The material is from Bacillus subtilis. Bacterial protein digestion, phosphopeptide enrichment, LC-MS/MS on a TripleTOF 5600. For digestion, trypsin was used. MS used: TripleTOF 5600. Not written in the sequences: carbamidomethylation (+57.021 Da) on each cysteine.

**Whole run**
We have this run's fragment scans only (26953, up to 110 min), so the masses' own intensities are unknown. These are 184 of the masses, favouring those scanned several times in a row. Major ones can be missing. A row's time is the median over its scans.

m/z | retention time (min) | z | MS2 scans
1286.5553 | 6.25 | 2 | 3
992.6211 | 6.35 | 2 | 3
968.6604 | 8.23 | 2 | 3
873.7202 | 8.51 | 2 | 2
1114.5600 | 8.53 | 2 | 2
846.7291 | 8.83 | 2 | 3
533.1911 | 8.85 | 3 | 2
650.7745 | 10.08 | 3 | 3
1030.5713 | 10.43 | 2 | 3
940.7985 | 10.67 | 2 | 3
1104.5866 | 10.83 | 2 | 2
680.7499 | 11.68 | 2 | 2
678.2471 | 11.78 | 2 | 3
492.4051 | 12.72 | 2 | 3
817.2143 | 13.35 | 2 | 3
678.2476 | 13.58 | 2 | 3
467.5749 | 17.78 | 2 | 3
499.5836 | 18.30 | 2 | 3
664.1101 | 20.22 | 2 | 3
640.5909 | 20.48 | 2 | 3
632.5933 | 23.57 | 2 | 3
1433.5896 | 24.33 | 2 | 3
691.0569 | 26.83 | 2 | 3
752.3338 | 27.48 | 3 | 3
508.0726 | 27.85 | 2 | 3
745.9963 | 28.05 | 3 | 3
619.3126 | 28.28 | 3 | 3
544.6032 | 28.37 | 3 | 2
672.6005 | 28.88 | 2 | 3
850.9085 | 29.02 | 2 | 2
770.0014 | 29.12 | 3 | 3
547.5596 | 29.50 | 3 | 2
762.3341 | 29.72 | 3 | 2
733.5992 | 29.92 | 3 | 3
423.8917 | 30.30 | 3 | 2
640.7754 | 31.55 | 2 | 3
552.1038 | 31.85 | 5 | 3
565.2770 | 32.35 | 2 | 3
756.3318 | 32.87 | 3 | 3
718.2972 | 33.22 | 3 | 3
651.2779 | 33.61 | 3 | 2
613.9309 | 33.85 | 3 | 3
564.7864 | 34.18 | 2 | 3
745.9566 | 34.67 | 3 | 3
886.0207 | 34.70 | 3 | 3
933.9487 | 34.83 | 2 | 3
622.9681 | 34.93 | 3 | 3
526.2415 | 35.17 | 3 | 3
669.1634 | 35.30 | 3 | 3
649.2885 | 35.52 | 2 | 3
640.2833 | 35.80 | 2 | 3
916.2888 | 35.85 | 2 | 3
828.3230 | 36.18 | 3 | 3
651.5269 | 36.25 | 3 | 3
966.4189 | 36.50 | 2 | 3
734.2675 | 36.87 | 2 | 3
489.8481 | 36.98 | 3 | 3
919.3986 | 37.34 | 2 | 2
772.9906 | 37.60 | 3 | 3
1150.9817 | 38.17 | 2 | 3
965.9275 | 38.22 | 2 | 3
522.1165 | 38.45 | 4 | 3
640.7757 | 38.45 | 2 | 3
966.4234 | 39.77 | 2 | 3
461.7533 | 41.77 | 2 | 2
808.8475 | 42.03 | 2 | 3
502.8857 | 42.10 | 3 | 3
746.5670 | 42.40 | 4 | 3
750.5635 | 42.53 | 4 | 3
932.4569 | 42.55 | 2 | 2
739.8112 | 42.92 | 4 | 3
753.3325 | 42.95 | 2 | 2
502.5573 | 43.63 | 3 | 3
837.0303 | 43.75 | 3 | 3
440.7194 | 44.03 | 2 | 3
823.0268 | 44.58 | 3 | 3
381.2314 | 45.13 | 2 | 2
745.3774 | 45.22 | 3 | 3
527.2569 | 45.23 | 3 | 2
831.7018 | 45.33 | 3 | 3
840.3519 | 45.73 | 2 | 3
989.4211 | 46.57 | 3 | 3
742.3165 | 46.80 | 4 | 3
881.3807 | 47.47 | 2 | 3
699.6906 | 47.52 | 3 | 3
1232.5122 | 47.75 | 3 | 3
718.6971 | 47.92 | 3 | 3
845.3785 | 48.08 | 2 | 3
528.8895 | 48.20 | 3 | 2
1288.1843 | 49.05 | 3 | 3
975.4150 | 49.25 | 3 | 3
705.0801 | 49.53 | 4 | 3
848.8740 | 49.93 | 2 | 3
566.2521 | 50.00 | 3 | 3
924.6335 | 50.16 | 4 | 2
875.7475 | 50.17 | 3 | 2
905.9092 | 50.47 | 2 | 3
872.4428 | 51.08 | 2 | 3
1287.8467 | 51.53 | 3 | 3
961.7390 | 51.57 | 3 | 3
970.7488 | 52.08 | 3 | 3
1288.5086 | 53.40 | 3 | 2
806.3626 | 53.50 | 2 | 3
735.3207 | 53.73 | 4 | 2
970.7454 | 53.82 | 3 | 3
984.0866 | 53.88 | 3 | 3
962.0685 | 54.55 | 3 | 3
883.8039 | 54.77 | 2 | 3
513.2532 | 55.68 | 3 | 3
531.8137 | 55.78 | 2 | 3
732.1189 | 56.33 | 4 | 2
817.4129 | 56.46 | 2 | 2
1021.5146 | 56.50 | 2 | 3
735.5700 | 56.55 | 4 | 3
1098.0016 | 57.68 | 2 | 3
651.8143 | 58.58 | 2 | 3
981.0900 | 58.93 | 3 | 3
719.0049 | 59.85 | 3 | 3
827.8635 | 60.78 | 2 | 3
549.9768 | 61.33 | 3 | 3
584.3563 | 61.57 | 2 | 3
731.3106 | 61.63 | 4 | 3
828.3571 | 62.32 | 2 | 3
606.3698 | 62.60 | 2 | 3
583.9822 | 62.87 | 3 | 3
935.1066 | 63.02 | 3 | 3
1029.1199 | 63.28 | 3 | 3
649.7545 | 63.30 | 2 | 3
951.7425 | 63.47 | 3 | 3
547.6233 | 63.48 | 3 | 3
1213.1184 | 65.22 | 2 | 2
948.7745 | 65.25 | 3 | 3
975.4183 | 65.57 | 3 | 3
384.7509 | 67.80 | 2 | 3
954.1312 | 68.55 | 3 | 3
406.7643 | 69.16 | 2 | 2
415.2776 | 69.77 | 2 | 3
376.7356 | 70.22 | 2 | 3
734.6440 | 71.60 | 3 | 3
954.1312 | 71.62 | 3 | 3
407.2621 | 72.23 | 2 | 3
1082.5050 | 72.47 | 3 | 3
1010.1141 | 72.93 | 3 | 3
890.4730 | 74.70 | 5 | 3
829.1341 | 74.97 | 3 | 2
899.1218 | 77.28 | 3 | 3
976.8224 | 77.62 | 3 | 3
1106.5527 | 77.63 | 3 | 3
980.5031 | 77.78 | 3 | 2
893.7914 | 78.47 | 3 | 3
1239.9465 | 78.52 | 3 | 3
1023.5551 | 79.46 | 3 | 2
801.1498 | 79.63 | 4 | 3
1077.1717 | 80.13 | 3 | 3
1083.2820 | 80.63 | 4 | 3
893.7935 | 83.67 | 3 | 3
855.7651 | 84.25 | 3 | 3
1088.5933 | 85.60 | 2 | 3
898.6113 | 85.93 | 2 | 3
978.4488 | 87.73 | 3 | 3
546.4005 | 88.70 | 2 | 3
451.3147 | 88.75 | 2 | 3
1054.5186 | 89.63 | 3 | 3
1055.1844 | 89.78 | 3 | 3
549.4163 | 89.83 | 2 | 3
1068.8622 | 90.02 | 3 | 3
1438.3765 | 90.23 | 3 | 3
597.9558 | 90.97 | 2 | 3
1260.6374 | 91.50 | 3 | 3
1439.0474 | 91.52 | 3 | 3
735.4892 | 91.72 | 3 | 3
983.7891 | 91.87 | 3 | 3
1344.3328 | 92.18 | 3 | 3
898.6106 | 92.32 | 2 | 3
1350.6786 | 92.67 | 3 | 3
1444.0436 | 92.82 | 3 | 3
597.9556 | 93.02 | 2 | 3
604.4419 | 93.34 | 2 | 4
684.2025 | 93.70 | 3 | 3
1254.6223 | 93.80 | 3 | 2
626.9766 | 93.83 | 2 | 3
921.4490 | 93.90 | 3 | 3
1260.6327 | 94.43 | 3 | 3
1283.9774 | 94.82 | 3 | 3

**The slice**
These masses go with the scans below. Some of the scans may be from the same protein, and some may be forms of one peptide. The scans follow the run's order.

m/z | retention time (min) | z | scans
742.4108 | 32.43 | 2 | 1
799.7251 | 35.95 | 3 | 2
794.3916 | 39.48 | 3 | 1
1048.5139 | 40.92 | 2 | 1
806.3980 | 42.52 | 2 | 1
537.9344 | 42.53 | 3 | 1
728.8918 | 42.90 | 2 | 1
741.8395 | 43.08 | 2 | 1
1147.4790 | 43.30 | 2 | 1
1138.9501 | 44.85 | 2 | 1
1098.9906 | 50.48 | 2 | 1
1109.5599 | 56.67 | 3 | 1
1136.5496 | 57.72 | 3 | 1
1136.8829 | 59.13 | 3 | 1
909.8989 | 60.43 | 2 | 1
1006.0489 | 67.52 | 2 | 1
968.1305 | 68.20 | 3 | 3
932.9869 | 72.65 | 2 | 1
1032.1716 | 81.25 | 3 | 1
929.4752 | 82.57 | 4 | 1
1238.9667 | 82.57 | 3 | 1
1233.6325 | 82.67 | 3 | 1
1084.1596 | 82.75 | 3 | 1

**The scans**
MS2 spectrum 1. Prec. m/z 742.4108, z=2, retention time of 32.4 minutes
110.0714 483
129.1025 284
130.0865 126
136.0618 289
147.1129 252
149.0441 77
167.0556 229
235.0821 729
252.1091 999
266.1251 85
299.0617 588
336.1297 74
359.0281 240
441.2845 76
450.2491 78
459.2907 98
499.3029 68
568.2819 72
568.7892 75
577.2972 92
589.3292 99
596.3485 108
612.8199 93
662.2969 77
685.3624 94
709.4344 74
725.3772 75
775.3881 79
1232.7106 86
Identified fragments: y1 147.1129, y4 459.2907, y5 596.3485, y6 709.4344, y11 1232.7106, b2 252.1091, b6 662.2969, b7 775.3881, b10^2 577.2972, b11^2 612.8199, y1-H2O 129.1025, y1-NH3 130.0865, y4-H2O 441.2845, b2-NH3 235.0821, b3-NH3 336.1297, b10-H2O^2 568.2819, b10-NH3^2 568.7892, internal HQ 266.1251, internal LHQA 450.2491, imm(H) 110.0714
Sequence: NHTATHLLHQALK
Certainty: near certain
From: Alanine--tRNA ligase (alaS, O34526)

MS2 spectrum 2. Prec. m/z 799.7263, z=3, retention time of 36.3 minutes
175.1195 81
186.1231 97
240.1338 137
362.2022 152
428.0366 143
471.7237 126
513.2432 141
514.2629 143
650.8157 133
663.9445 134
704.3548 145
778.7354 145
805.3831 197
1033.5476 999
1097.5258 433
Identified fragments: y1 175.1195, y9 1097.5258, b4 514.2629, b6 805.3831, b7^2 471.7237, b10^2 650.8157, y9-CH4SO 1033.5476, b8-H2O^2 513.2432
Sequence: ERLDYQHTEKPEELVM[+15.9949]HAR
Certainty: very likely
From: Lactate utilization protein B (lutB, O07021)

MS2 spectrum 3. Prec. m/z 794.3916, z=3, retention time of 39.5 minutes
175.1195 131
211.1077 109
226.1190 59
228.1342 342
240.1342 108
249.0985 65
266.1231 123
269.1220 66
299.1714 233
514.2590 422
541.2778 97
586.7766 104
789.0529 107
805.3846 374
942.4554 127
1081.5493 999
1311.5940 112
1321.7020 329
Relative to scan 2, this peptide measures about 16.00 Da lighter. Recurring here: scan 2's b4, b6 and y1.
Identified fragments: y1 175.1195, y9 1081.5493, y9^2 541.2778, b4 514.2590, b6 805.3846, b7 942.4554, b9^2 586.7766, b2-NH3 269.1220, internal QH 266.1231
Sequence: ERLDYQHTEKPEELVMHAR
Certainty: very likely
From: Lactate utilization protein B (lutB, O07021)

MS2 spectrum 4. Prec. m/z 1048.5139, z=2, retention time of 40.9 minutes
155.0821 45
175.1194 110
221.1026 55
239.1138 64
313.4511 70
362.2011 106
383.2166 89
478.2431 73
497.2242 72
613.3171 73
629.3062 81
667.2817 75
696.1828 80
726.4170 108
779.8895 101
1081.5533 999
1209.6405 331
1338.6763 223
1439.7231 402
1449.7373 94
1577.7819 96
Identified fragments: y1 175.1194, y3 383.2166, y5 613.3171, y6 726.4170, y9 1081.5533, y10 1209.6405, y11 1338.6763, y12 1439.7231, y4-NH3 497.2242, y13-H2O^2 779.8895, internal HT-H2O 221.1026, internal HT 239.1138
Sequence: LDYQHTEKPEELVMHAR
Certainty: near certain
From: Lactate utilization protein B (lutB, O07021)

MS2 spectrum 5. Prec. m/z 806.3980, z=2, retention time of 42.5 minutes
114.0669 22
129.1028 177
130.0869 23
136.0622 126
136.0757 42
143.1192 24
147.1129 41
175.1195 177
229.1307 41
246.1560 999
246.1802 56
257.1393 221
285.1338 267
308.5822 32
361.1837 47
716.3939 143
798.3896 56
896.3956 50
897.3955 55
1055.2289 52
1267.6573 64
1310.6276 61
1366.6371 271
Identified fragments: y1 175.1195, y2 246.1560, y3 361.1837, y6 716.3939, b2 285.1338, b7 896.3956, b11 1366.6371, y2-NH3 229.1307, y11-NH3 1310.6276, a2 257.1393, b7 iso1 897.3955
Sequence: HFPNREDLLEDAR
Certainty: very likely
From: Enoyl-[acyl-carrier-protein] reductase [NADPH] FabL (fabL, P71079)

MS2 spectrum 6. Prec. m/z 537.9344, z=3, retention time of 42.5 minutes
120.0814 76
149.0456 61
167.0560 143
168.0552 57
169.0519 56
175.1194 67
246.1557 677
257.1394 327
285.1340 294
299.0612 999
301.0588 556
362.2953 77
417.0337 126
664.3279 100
Same neutral mass as scan 5, at another charge and at about the same time. Recurring here: scan 5's b2, y1 and y2.
Identified fragments: y1 175.1194, y2 246.1557, y11^2 664.3279, b2 285.1340, a2 257.1394, imm(F) 120.0814
Sequence: HFPNREDLLEDAR
Certainty: very likely
From: Enoyl-[acyl-carrier-protein] reductase [NADPH] FabL (fabL, P71079)

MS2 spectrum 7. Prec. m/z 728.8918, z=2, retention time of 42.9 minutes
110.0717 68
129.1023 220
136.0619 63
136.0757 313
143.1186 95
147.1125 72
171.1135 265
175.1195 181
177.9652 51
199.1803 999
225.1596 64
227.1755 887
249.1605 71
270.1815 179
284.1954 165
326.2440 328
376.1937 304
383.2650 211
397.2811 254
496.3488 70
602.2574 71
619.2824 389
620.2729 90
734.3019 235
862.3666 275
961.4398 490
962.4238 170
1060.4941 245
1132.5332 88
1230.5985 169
Identified fragments: y1 175.1195, y3 376.1937, y5 619.2824, y6 734.3019, y7 862.3666, y8 961.4398, y9 1060.4941, y11 1230.5985, b2 227.1755, b3 326.2440, b4 397.2811, b5 496.3488, y5-NH3 602.2574, a2 199.1803, internal VA-CO 143.1186, internal VA 171.1135, internal VAV 270.1815, internal IVA 284.1954, internal IVAV 383.2650
Sequence: LIVAVVQDQDSNR
Certainty: near certain
From: Cyclic di-AMP receptor A (darA, P37538)

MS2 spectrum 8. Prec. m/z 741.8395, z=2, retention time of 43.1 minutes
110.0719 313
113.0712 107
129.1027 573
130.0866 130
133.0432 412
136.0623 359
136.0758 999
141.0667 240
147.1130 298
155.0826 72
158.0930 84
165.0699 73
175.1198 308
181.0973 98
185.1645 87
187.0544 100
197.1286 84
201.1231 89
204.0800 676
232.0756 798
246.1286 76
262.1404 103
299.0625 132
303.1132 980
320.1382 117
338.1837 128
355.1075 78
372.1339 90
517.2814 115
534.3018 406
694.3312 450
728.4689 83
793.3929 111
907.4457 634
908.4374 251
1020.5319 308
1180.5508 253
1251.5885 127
Identified fragments: y1 175.1198, y2 338.1837, y4 534.3018, y5 694.3312, y6 793.3929, y7 907.4457, y8 1020.5319, y9 1180.5508, y10 1251.5885, b2 232.0756, b3 303.1132, y1-NH3 158.0930, y4-NH3 517.2814, a1 133.0432, a2 204.0800, internal PV 197.1286, imm(Y) 136.0758
Sequence: CAACINVCPVYR
Certainty: near certain
From: Lactate utilization protein B (lutB, O07021)

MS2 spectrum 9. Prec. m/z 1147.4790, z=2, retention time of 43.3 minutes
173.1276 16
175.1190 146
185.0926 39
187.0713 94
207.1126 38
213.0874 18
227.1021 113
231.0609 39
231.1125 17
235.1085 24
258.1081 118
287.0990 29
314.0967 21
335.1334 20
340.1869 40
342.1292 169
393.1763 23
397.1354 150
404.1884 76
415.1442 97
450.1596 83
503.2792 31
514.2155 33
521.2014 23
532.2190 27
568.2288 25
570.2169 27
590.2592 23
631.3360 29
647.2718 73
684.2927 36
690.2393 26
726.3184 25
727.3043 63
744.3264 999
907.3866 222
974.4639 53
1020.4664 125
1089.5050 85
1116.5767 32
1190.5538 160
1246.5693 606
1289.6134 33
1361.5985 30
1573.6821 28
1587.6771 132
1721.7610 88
Identified fragments: y1 175.1190, y3 404.1884, y5 590.2592, y6 647.2718, y7 744.3264, y8 907.3866, y9 1020.4664, y11 1246.5693, y12 1361.5985, y14 1587.6771, b2 187.0713, b3 258.1081, y7-H2O 726.3184, y7-NH3 727.3043, b7-NH3 690.2393, internal DP-CO 185.0926, internal AY-CO 207.1126, internal DP 213.0874, internal PE 227.1021, internal AY 235.1085, internal GND 287.0990, internal YGN 335.1334, internal PEL 340.1869, internal DPE 342.1292, internal YGND 450.1596, internal PGGEND 570.2169
Sequence: GEAYGNDPEDPELYPGGENDR
Certainty: near certain
From: Alanine--tRNA ligase (alaS, O34526)

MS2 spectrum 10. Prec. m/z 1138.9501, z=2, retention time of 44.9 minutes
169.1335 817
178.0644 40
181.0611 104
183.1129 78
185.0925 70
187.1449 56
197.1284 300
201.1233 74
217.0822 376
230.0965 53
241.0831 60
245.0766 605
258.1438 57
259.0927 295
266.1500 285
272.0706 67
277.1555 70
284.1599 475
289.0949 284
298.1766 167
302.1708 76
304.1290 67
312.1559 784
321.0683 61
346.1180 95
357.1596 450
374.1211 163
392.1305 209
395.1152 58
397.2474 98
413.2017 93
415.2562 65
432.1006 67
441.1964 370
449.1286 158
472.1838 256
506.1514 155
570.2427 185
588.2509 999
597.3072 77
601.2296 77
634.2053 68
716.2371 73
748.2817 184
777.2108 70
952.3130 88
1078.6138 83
Identified fragments: y3 392.1305, y5 588.2509, y6 748.2817, b2 201.1233, b3 302.1708, b4 415.2562, y2-H2O 259.0927, y3-H2O 374.1211, y5-H2O 570.2427, b2-H2O 183.1129, b3-H2O 284.1599, b4-H2O 397.2474, internal PVD 312.1559, internal CGQ 346.1180, internal CPV 357.1596, internal PVDE 441.1964, internal CQC 449.1286, internal CPVD 472.1838, internal CCGQ 506.1514
Sequence: VTTLYGTCCGQCQCPVDEE
Certainty: very likely
From: Uncharacterized protein YkzW (ykzW, C0H410)

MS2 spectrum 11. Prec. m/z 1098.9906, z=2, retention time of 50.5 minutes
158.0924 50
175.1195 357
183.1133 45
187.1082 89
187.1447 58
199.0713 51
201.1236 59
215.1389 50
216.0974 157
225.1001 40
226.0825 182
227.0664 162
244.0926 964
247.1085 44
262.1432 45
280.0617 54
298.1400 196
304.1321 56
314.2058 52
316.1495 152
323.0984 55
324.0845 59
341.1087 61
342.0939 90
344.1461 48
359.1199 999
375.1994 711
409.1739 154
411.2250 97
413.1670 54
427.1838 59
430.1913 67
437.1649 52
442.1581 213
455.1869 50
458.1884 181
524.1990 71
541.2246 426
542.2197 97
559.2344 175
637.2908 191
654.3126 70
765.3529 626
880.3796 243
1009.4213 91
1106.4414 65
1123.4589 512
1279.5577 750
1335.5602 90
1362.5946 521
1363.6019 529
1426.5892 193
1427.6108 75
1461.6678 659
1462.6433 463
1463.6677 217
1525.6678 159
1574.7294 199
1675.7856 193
Identified fragments: y1 175.1195, y3 375.1994, y5 637.2908, y6 765.3529, y7 880.3796, y8 1009.4213, y9 1123.4589, y11 1279.5577, y12 1426.5892, y13 1525.6678, b2 244.0926, b3 359.1199, b4 458.1884, b5 559.2344, y1-NH3 158.0924, y9-NH3 1106.4414, y12-CH4SO 1362.5946, y13-CH4SO 1461.6678, y15-CH4SO 1675.7856, b2-H2O 226.0825, b2-NH3 227.0664, b3-H2O 341.1087, b3-NH3 342.0939, b5-H2O 541.2246, b6-H2O 654.3126, a2 216.0974, a4 430.1913, internal VT-H2O 183.1133, internal TI-CO 187.1447, internal VT 201.1236, internal TI 215.1389, internal DVT-H2O 298.1400, internal VM[+15.9949]G 304.1321, internal VTI 314.2058, internal DVT 316.1495, internal EDV 344.1461, y12-CH4SO iso1 1363.6019
Sequence: NEDVTIVM[+15.9949]GVNEDQFDAER
Certainty: near certain
From: Glyceraldehyde-3-phosphate dehydrogenase 2 (gapB, O34425)

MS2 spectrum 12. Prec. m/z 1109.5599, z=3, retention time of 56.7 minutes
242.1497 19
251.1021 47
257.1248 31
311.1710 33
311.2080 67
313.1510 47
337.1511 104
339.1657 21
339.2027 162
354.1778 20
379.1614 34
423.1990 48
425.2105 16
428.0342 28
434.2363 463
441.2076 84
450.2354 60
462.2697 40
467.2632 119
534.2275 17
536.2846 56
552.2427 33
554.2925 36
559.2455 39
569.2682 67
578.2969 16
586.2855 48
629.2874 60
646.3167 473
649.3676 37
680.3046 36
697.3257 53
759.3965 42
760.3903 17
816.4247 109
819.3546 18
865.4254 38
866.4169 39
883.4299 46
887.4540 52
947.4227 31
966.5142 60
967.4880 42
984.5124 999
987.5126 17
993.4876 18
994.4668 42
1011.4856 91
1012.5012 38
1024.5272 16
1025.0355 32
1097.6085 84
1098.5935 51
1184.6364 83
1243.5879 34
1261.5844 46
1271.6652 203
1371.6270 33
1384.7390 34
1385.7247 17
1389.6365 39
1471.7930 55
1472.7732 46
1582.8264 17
Identified fragments: y4 434.2363, y6 646.3167, y7 759.3965, y8 816.4247, y9 887.4540, y10 984.5124, y11 1097.6085, y12 1184.6364, y13 1271.6652, y14 1384.7390, y15 1471.7930, b2 251.1021, b3 379.1614, b7 819.3546, b8 947.4227, b11 1261.5844, b12 1389.6365, y6-NH3 629.2874, y10-H2O 966.5142, y10-NH3 967.4880, y16-NH3 1582.8264, y20-H2O^2 1024.5272, y20-NH3^2 1025.0355, b11-H2O 1243.5879, b12-H2O 1371.6270, internal QL 242.1497, internal QQ 257.1248, internal PQS 313.1510, internal PQL 339.2027, internal QPQ 354.1778, internal QPQS 441.2076, internal QPQL 467.2632, internal PQLQS 554.2925, internal PQSQQ 569.2682, internal PQSQQQ 697.3257
Sequence: SYQPQSQQQSVQPQLQSISSLPAGIPDGTTR
Certainty: near certain
From: Repressor Rok (rok, O34857)

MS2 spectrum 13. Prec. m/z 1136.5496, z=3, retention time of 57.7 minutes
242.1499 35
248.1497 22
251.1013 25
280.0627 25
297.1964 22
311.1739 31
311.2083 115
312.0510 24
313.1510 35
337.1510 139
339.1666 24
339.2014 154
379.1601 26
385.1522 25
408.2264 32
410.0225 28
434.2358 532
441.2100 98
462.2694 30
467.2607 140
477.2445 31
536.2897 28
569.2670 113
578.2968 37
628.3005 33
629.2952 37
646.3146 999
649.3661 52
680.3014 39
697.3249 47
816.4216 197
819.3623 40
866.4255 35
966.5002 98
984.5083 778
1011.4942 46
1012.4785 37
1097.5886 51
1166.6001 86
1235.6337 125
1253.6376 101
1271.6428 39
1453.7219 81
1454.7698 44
Identified fragments: y4 434.2358, y6 646.3146, y8 816.4216, y10 984.5083, y11 1097.5886, b2 251.1013, b3 379.1601, b7 819.3623, y6-H2O 628.3005, y6-NH3 629.2952, y10-H2O 966.5002, y13-H3PO4 1253.6376, internal QL 242.1499, internal PQS 313.1510, internal PQL 339.2014, internal QPQS 441.2100, internal QPQL 467.2607, internal PQSQQ 569.2670, internal PQSQQQ 697.3249
Sequence: SYQPQSQQQSVQPQLQSISS[+79.9663]LPAGIPDGTTR picked at isotope +1
Certainty: toss-up
Competing matches: SYQPQSQQQSVQPQLQS[+79.9663]ISSLPAGIPDGTTR picked at isotope +1 - long shot; SYQPQSQQQSVQPQLQSIS[+79.9663]SLPAGIPDGTTR picked at isotope +1 - long shot; SYQPQSQQQS[+79.9663]VQPQLQSISSLPAGIPDGTTR picked at isotope +1 - long shot
The peaks do not settle the modification site.
From: Repressor Rok (rok, O34857)

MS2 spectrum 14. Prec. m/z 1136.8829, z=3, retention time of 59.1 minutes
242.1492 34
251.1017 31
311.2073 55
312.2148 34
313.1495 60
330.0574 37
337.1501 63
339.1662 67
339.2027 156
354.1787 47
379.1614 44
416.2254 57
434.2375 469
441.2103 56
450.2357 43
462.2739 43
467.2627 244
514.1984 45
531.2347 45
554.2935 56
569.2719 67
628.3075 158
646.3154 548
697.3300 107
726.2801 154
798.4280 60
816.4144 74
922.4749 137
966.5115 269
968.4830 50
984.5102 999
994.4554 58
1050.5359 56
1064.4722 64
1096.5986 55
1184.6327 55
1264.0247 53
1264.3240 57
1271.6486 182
Identified fragments: y4 434.2375, y6 646.3154, y8 816.4144, y10 984.5102, y12 1184.6327, y13 1271.6486, b2 251.1017, b3 379.1614, y4-H2O 416.2254, y6-H2O 628.3075, y10-H2O 966.5115, internal QL 242.1492, internal PQS 313.1495, internal PQL 339.2027, internal QPQ 354.1787, internal QPQS 441.2103, internal QPQL 467.2627, internal PQSQQ 569.2719, internal PQSQQQ 697.3300
Sequence: SYQPQSQQQSVQPQLQS[+79.9663]ISSLPAGIPDGTTR picked at isotope +2
Certainty: long shot
Competing matches: SYQPQS[+79.9663]QQQSVQPQLQSISSLPAGIPDGTTR picked at isotope +2 - long shot; SYQPQSQQQS[+79.9663]VQPQLQSISSLPAGIPDGTTR picked at isotope +2 - long shot
The peaks do not settle the modification site.
From: Repressor Rok (rok, O34857), if the peptide is right

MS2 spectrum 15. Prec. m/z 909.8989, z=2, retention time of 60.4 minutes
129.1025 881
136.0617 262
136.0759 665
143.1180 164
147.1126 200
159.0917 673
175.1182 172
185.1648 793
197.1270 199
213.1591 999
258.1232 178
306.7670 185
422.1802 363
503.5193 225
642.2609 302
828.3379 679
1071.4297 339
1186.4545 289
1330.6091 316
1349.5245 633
Identified fragments: y1 175.1182, y3 422.1802, y5 642.2609, y6 828.3379, y8 1071.4297, y9 1186.4545, y10 1349.5245, b2 213.1591, a2 185.1648, internal AW 258.1232, imm(Y) 136.0759, imm(W) 159.0917
Sequence: VLAWYDNEWGYSCR
Certainty: near certain
From: Glyceraldehyde-3-phosphate dehydrogenase 2 (gapB, O34425)

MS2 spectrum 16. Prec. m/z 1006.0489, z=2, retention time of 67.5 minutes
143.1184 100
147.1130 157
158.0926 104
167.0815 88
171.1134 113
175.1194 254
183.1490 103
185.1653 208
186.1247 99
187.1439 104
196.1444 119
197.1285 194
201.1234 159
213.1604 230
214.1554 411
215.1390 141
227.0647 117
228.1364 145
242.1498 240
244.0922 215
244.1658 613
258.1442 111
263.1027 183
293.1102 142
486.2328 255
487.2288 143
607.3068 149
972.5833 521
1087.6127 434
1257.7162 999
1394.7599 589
Identified fragments: y1 175.1194, y9 972.5833, y10 1087.6127, y12 1257.7162, b2 242.1498, y1-NH3 158.0926, b4-H2O 486.2328, a2 214.1554, internal GL-CO 143.1184, internal GL 171.1134, internal SI 201.1234, internal FD 263.1027
Sequence: QIFDIHGLDTQIIAASIR
Certainty: very likely
From: Transaldolase (tal, P19669)

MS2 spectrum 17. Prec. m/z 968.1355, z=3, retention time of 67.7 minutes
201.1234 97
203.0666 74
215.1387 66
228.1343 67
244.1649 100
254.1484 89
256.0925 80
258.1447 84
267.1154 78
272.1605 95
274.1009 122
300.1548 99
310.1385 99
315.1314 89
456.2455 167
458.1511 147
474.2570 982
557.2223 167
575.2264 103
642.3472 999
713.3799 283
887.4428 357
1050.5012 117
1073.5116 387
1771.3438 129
Identified fragments: y4 474.2570, y6 642.3472, y7 713.3799, y9 887.4428, y11 1073.5116, b2 203.0666, b6 575.2264, y2-H2O 258.1447, y4-H2O 456.2455, b5-H2O 458.1511, b6-H2O 557.2223, internal TV 201.1234, internal TI 215.1387, internal VQ 228.1343, internal IGT-H2O 254.1484, internal GDT-H2O 256.0925, internal IGT 272.1605, internal GDT 274.1009, internal GEI 300.1548, internal EGAG 315.1314
Sequence: DSGDTVQVGEIIGTISEGAGESSAPAPTEK
Certainty: toss-up
From: Dihydrolipoyllysine-residue succinyltransferase component of 2-oxoglutarate dehydrogenase complex (odhB, P16263), if the peptide is right

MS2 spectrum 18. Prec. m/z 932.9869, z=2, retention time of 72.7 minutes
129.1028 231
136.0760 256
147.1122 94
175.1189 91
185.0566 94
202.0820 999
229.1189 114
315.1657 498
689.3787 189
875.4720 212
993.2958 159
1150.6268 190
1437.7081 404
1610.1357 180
Identified fragments: y1 175.1189, y5 689.3787, y7 875.4720, y12 1437.7081, b2 202.0820, b3 315.1657, b2-NH3 185.0566
Sequence: SNILGTEFQSVLQCIR
Certainty: very likely
From: Lactate utilization protein B (lutB, O07021)

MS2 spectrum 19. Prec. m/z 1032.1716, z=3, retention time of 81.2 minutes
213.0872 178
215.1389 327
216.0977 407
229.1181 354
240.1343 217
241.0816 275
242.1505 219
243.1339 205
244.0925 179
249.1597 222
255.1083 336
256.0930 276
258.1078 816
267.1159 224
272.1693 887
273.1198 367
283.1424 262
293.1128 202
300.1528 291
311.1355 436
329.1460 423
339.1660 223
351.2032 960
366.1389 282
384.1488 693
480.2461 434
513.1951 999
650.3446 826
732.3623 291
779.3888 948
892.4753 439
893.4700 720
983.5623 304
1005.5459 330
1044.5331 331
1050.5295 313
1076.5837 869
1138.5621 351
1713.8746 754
Identified fragments: y3 351.2032, y4 480.2461, y6 650.3446, y7 779.3888, y8 892.4753, y9 1005.5459, y10 1076.5837, y16 1713.8746, b3-H2O 256.0930, b4-H2O 384.1488, b5-H2O 513.1951, internal IE-CO 215.1389, internal SQ 216.0977, internal VE 229.1181, internal IQ 242.1505, internal IE 243.1339, internal QD 244.0925, internal GSQ-H2O 255.1083, internal QE 258.1078, internal GSQ 273.1198, internal YF-CO 283.1424, internal EY 293.1128, internal EAV 300.1528, internal YF 311.1355, internal QEA 329.1460
Sequence: EGSQEAVEYFIQSGHQDIAIIEGIEGFK
Certainty: very likely
From: Probable HTH-type transcriptional repressor ExuR (exuR, Q9JMQ1)

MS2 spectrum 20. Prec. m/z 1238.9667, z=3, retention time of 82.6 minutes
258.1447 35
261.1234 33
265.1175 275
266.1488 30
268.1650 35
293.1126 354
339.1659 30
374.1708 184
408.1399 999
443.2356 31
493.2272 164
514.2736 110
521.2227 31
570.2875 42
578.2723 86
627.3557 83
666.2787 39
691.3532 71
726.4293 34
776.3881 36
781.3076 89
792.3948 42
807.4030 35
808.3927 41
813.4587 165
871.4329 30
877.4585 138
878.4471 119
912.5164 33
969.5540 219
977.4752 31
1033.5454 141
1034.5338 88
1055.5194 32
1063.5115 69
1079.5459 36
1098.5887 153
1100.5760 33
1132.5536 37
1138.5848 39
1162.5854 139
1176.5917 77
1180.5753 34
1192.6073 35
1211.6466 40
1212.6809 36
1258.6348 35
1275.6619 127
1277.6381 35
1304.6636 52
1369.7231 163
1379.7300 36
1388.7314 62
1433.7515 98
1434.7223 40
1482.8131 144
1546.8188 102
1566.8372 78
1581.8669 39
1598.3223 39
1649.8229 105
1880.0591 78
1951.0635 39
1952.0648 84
Identified fragments: y5 578.2723, y6 691.3532, y8 877.4585, y10 1033.5454, y11 1162.5854, y12 1275.6619, y14 1433.7515, y15 1546.8188, b2 293.1126, b3 408.1399, b4 521.2227, y4-CH4SO 443.2356, y5-CH4SO 514.2736, y6-CH4SO 627.3557, y7-CH4SO 726.4293, y8-CH4SO 813.4587, y11-CH4SO 1098.5887, y12-NH3 1258.6348, y19-CH4SO 1880.0591, y26-NH3^2 1304.6636, b21-H2O^2 1132.5536, a2 265.1175, a4 493.2272, internal PEF 374.1708, internal PEFPV 570.2875
Sequence: YEDIPEFPVSTVEGHAGQLVLGTLEGVSVIAM[+15.9949]QGR
Certainty: very likely
From: Purine nucleoside phosphorylase 1 (punA, P46354)

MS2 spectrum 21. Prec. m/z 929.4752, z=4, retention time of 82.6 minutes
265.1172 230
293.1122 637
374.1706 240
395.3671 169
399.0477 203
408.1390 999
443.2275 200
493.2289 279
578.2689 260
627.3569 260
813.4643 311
Same neutral mass as scan 20, in a different charge state and at about the same time. Recurring here: that scan's b2, b3 and y5.
Identified fragments: y5 578.2689, b2 293.1122, b3 408.1390, y6-CH4SO 627.3569, a2 265.1172, internal PEF 374.1706
Sequence: YEDIPEFPVSTVEGHAGQLVLGTLEGVSVIAM[+15.9949]QGR
Certainty: toss-up
From: Purine nucleoside phosphorylase 1 (punA, P46354), if the peptide is right

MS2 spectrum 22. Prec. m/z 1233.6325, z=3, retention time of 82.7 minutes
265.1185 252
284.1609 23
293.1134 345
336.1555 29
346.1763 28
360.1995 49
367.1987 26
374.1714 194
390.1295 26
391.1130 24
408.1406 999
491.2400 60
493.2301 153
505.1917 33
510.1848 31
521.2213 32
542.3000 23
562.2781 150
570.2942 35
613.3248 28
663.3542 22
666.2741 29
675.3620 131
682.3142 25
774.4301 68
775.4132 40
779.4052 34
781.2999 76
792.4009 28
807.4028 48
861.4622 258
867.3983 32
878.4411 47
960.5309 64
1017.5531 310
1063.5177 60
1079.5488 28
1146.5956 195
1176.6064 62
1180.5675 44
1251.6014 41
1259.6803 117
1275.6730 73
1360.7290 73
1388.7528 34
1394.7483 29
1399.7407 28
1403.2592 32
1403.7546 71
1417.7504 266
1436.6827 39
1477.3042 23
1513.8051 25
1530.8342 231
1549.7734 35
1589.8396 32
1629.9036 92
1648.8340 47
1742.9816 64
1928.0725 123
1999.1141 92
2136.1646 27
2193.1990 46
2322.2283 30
Against scan 20, this peptide measures about 16.00 Da lighter. Shared peaks include scan 20's b2, b3 and b4. Shifted by that mass: that scan's y5 to 562.2781, y6 to 675.3620, y8 to 861.4622, y10 to 1017.5531, y11 to 1146.5956.
Identified fragments: y3 360.1995, y4 491.2400, y5 562.2781, y6 675.3620, y7 774.4301, y8 861.4622, y9 960.5309, y10 1017.5531, y11 1146.5956, y12 1259.6803, y13 1360.7290, y14 1417.7504, y15 1530.8342, y16 1629.9036, y17 1742.9816, y19 1928.0725, y20 1999.1141, y21 2136.1646, y22 2193.1990, y23 2322.2283, y28^2 1403.2592, y31^2 1589.8396, b2 293.1134, b3 408.1406, b4 521.2213, y14-H2O 1399.7407, y15-NH3 1513.8051, y28-NH3^2 1394.7483, b3-H2O 390.1295, a2 265.1185, a4 493.2301, internal PVS 284.1609, internal PEF 374.1714, internal PEFPV 570.2942, internal PVSTVE 613.3248, y28^2 iso1 1403.7546
Sequence: YEDIPEFPVSTVEGHAGQLVLGTLEGVSVIAMQGR
Certainty: near certain
From: Purine nucleoside phosphorylase 1 (punA, P46354)

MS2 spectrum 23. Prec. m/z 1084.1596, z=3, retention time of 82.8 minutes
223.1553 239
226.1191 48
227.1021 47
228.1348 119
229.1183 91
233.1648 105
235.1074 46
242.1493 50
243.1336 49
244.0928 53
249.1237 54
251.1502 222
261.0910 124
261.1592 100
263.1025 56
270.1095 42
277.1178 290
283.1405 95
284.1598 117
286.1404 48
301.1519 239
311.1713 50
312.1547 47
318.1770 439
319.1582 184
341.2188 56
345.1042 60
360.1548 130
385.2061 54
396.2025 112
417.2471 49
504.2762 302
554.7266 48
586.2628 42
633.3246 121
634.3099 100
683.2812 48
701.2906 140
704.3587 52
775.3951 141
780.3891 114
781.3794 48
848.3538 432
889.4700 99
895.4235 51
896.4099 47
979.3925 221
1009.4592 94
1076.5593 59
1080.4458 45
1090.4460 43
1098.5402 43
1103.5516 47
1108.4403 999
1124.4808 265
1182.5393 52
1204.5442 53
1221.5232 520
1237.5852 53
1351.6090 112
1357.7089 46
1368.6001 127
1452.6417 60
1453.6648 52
Identified fragments: y3 318.1770, y4 417.2471, y5 504.2762, y6 633.3246, y7 780.3891, y8 895.4235, y9 1009.4592, y10 1124.4808, y11 1237.5852, y12 1351.6090, y13 1452.6417, b2 251.1502, b5 586.2628, b6 701.2906, b7 848.3538, b8 979.3925, b9 1108.4403, b9^2 554.7266, b10 1221.5232, b11 1368.6001, y3-NH3 301.1519, b3-H2O 396.2025, b6-H2O 683.2812, b9-H2O 1090.4460, a2 223.1553, a9 1080.4458, internal NI 228.1348, internal ID 229.1183, internal IF-CO 233.1648, internal DF-CO 235.1074, internal EI 243.1336, internal FE-CO 249.1237, internal ME 261.0910, internal IF 261.1592, internal DF 263.1025, internal FE 277.1178, internal DND 345.1042
Sequence: HIYGDDFMEIFETSLTNIDNDFESVNGK
Certainty: near certain
From: DNA-binding transcriptional repressor ScoC (hpr, P11065)

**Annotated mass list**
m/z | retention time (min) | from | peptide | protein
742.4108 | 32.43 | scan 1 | NHTATHLLHQALK | alaS
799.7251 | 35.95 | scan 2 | ERLDYQHTEKPEELVM[+15.9949]HAR | lutB
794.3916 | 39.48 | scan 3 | ERLDYQHTEKPEELVMHAR | lutB
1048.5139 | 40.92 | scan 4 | LDYQHTEKPEELVMHAR | lutB
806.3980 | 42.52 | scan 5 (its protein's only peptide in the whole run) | HFPNREDLLEDAR | fabL (rests on one peptide)
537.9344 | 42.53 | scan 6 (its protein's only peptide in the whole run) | HFPNREDLLEDAR | fabL (rests on one peptide)
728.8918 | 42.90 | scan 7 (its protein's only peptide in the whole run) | LIVAVVQDQDSNR | darA (rests on one peptide)
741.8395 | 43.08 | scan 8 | CAACINVCPVYR | lutB
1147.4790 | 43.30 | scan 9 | GEAYGNDPEDPELYPGGENDR | alaS
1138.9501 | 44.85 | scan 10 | VTTLYGTCCGQCQCPVDEE | ykzW
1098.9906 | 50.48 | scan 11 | NEDVTIVM[+15.9949]GVNEDQFDAER | gapB
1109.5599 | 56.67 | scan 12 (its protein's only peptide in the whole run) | SYQPQSQQQSVQPQLQSISSLPAGIPDGTTR | rok (rests on one peptide)
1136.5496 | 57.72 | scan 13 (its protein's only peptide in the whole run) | SYQPQSQQQSVQPQLQSISS[+79.9663]LPAGIPDGTTR picked at isotope +1 (site uncertain) | rok (rests on one peptide)
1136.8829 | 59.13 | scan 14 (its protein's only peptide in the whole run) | SYQPQSQQQSVQPQLQS[+79.9663]ISSLPAGIPDGTTR picked at isotope +2 (only a guess) | rok, if the peptide is right (rests on one peptide)
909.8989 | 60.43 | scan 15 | VLAWYDNEWGYSCR | gapB
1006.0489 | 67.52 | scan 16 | QIFDIHGLDTQIIAASIR | tal
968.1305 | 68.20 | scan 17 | DSGDTVQVGEIIGTISEGAGESSAPAPTEK (uncertain) | odhB, if the peptide is right
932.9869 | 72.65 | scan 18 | SNILGTEFQSVLQCIR | lutB
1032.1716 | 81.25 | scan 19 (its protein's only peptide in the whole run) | EGSQEAVEYFIQSGHQDIAIIEGIEGFK | exuR (rests on one peptide)
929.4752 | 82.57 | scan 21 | YEDIPEFPVSTVEGHAGQLVLGTLEGVSVIAM[+15.9949]QGR (uncertain) | punA, if the peptide is right
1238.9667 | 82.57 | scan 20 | YEDIPEFPVSTVEGHAGQLVLGTLEGVSVIAM[+15.9949]QGR | punA
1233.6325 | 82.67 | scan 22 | YEDIPEFPVSTVEGHAGQLVLGTLEGVSVIAMQGR | punA
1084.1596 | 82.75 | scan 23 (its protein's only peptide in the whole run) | HIYGDDFMEIFETSLTNIDNDFESVNGK | hpr (rests on one peptide)

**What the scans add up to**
- Scans 1 and 9: 2 peptides of Alanine--tRNA ligase (alaS, O34526). These scans cover residues 177-197 and 565-577 of its 878 residues.
- Scans 2, 3, 4, 8 and 18: 4 peptides of Lactate utilization protein B (lutB, O07021). These scans cover residues 172-190 and 300-327 of its 479 residues.
- Scans 11 and 15: 2 peptides of Glyceraldehyde-3-phosphate dehydrogenase 2 (gapB, O34425). These scans cover residues 125-143 and 309-322 of its 340 residues.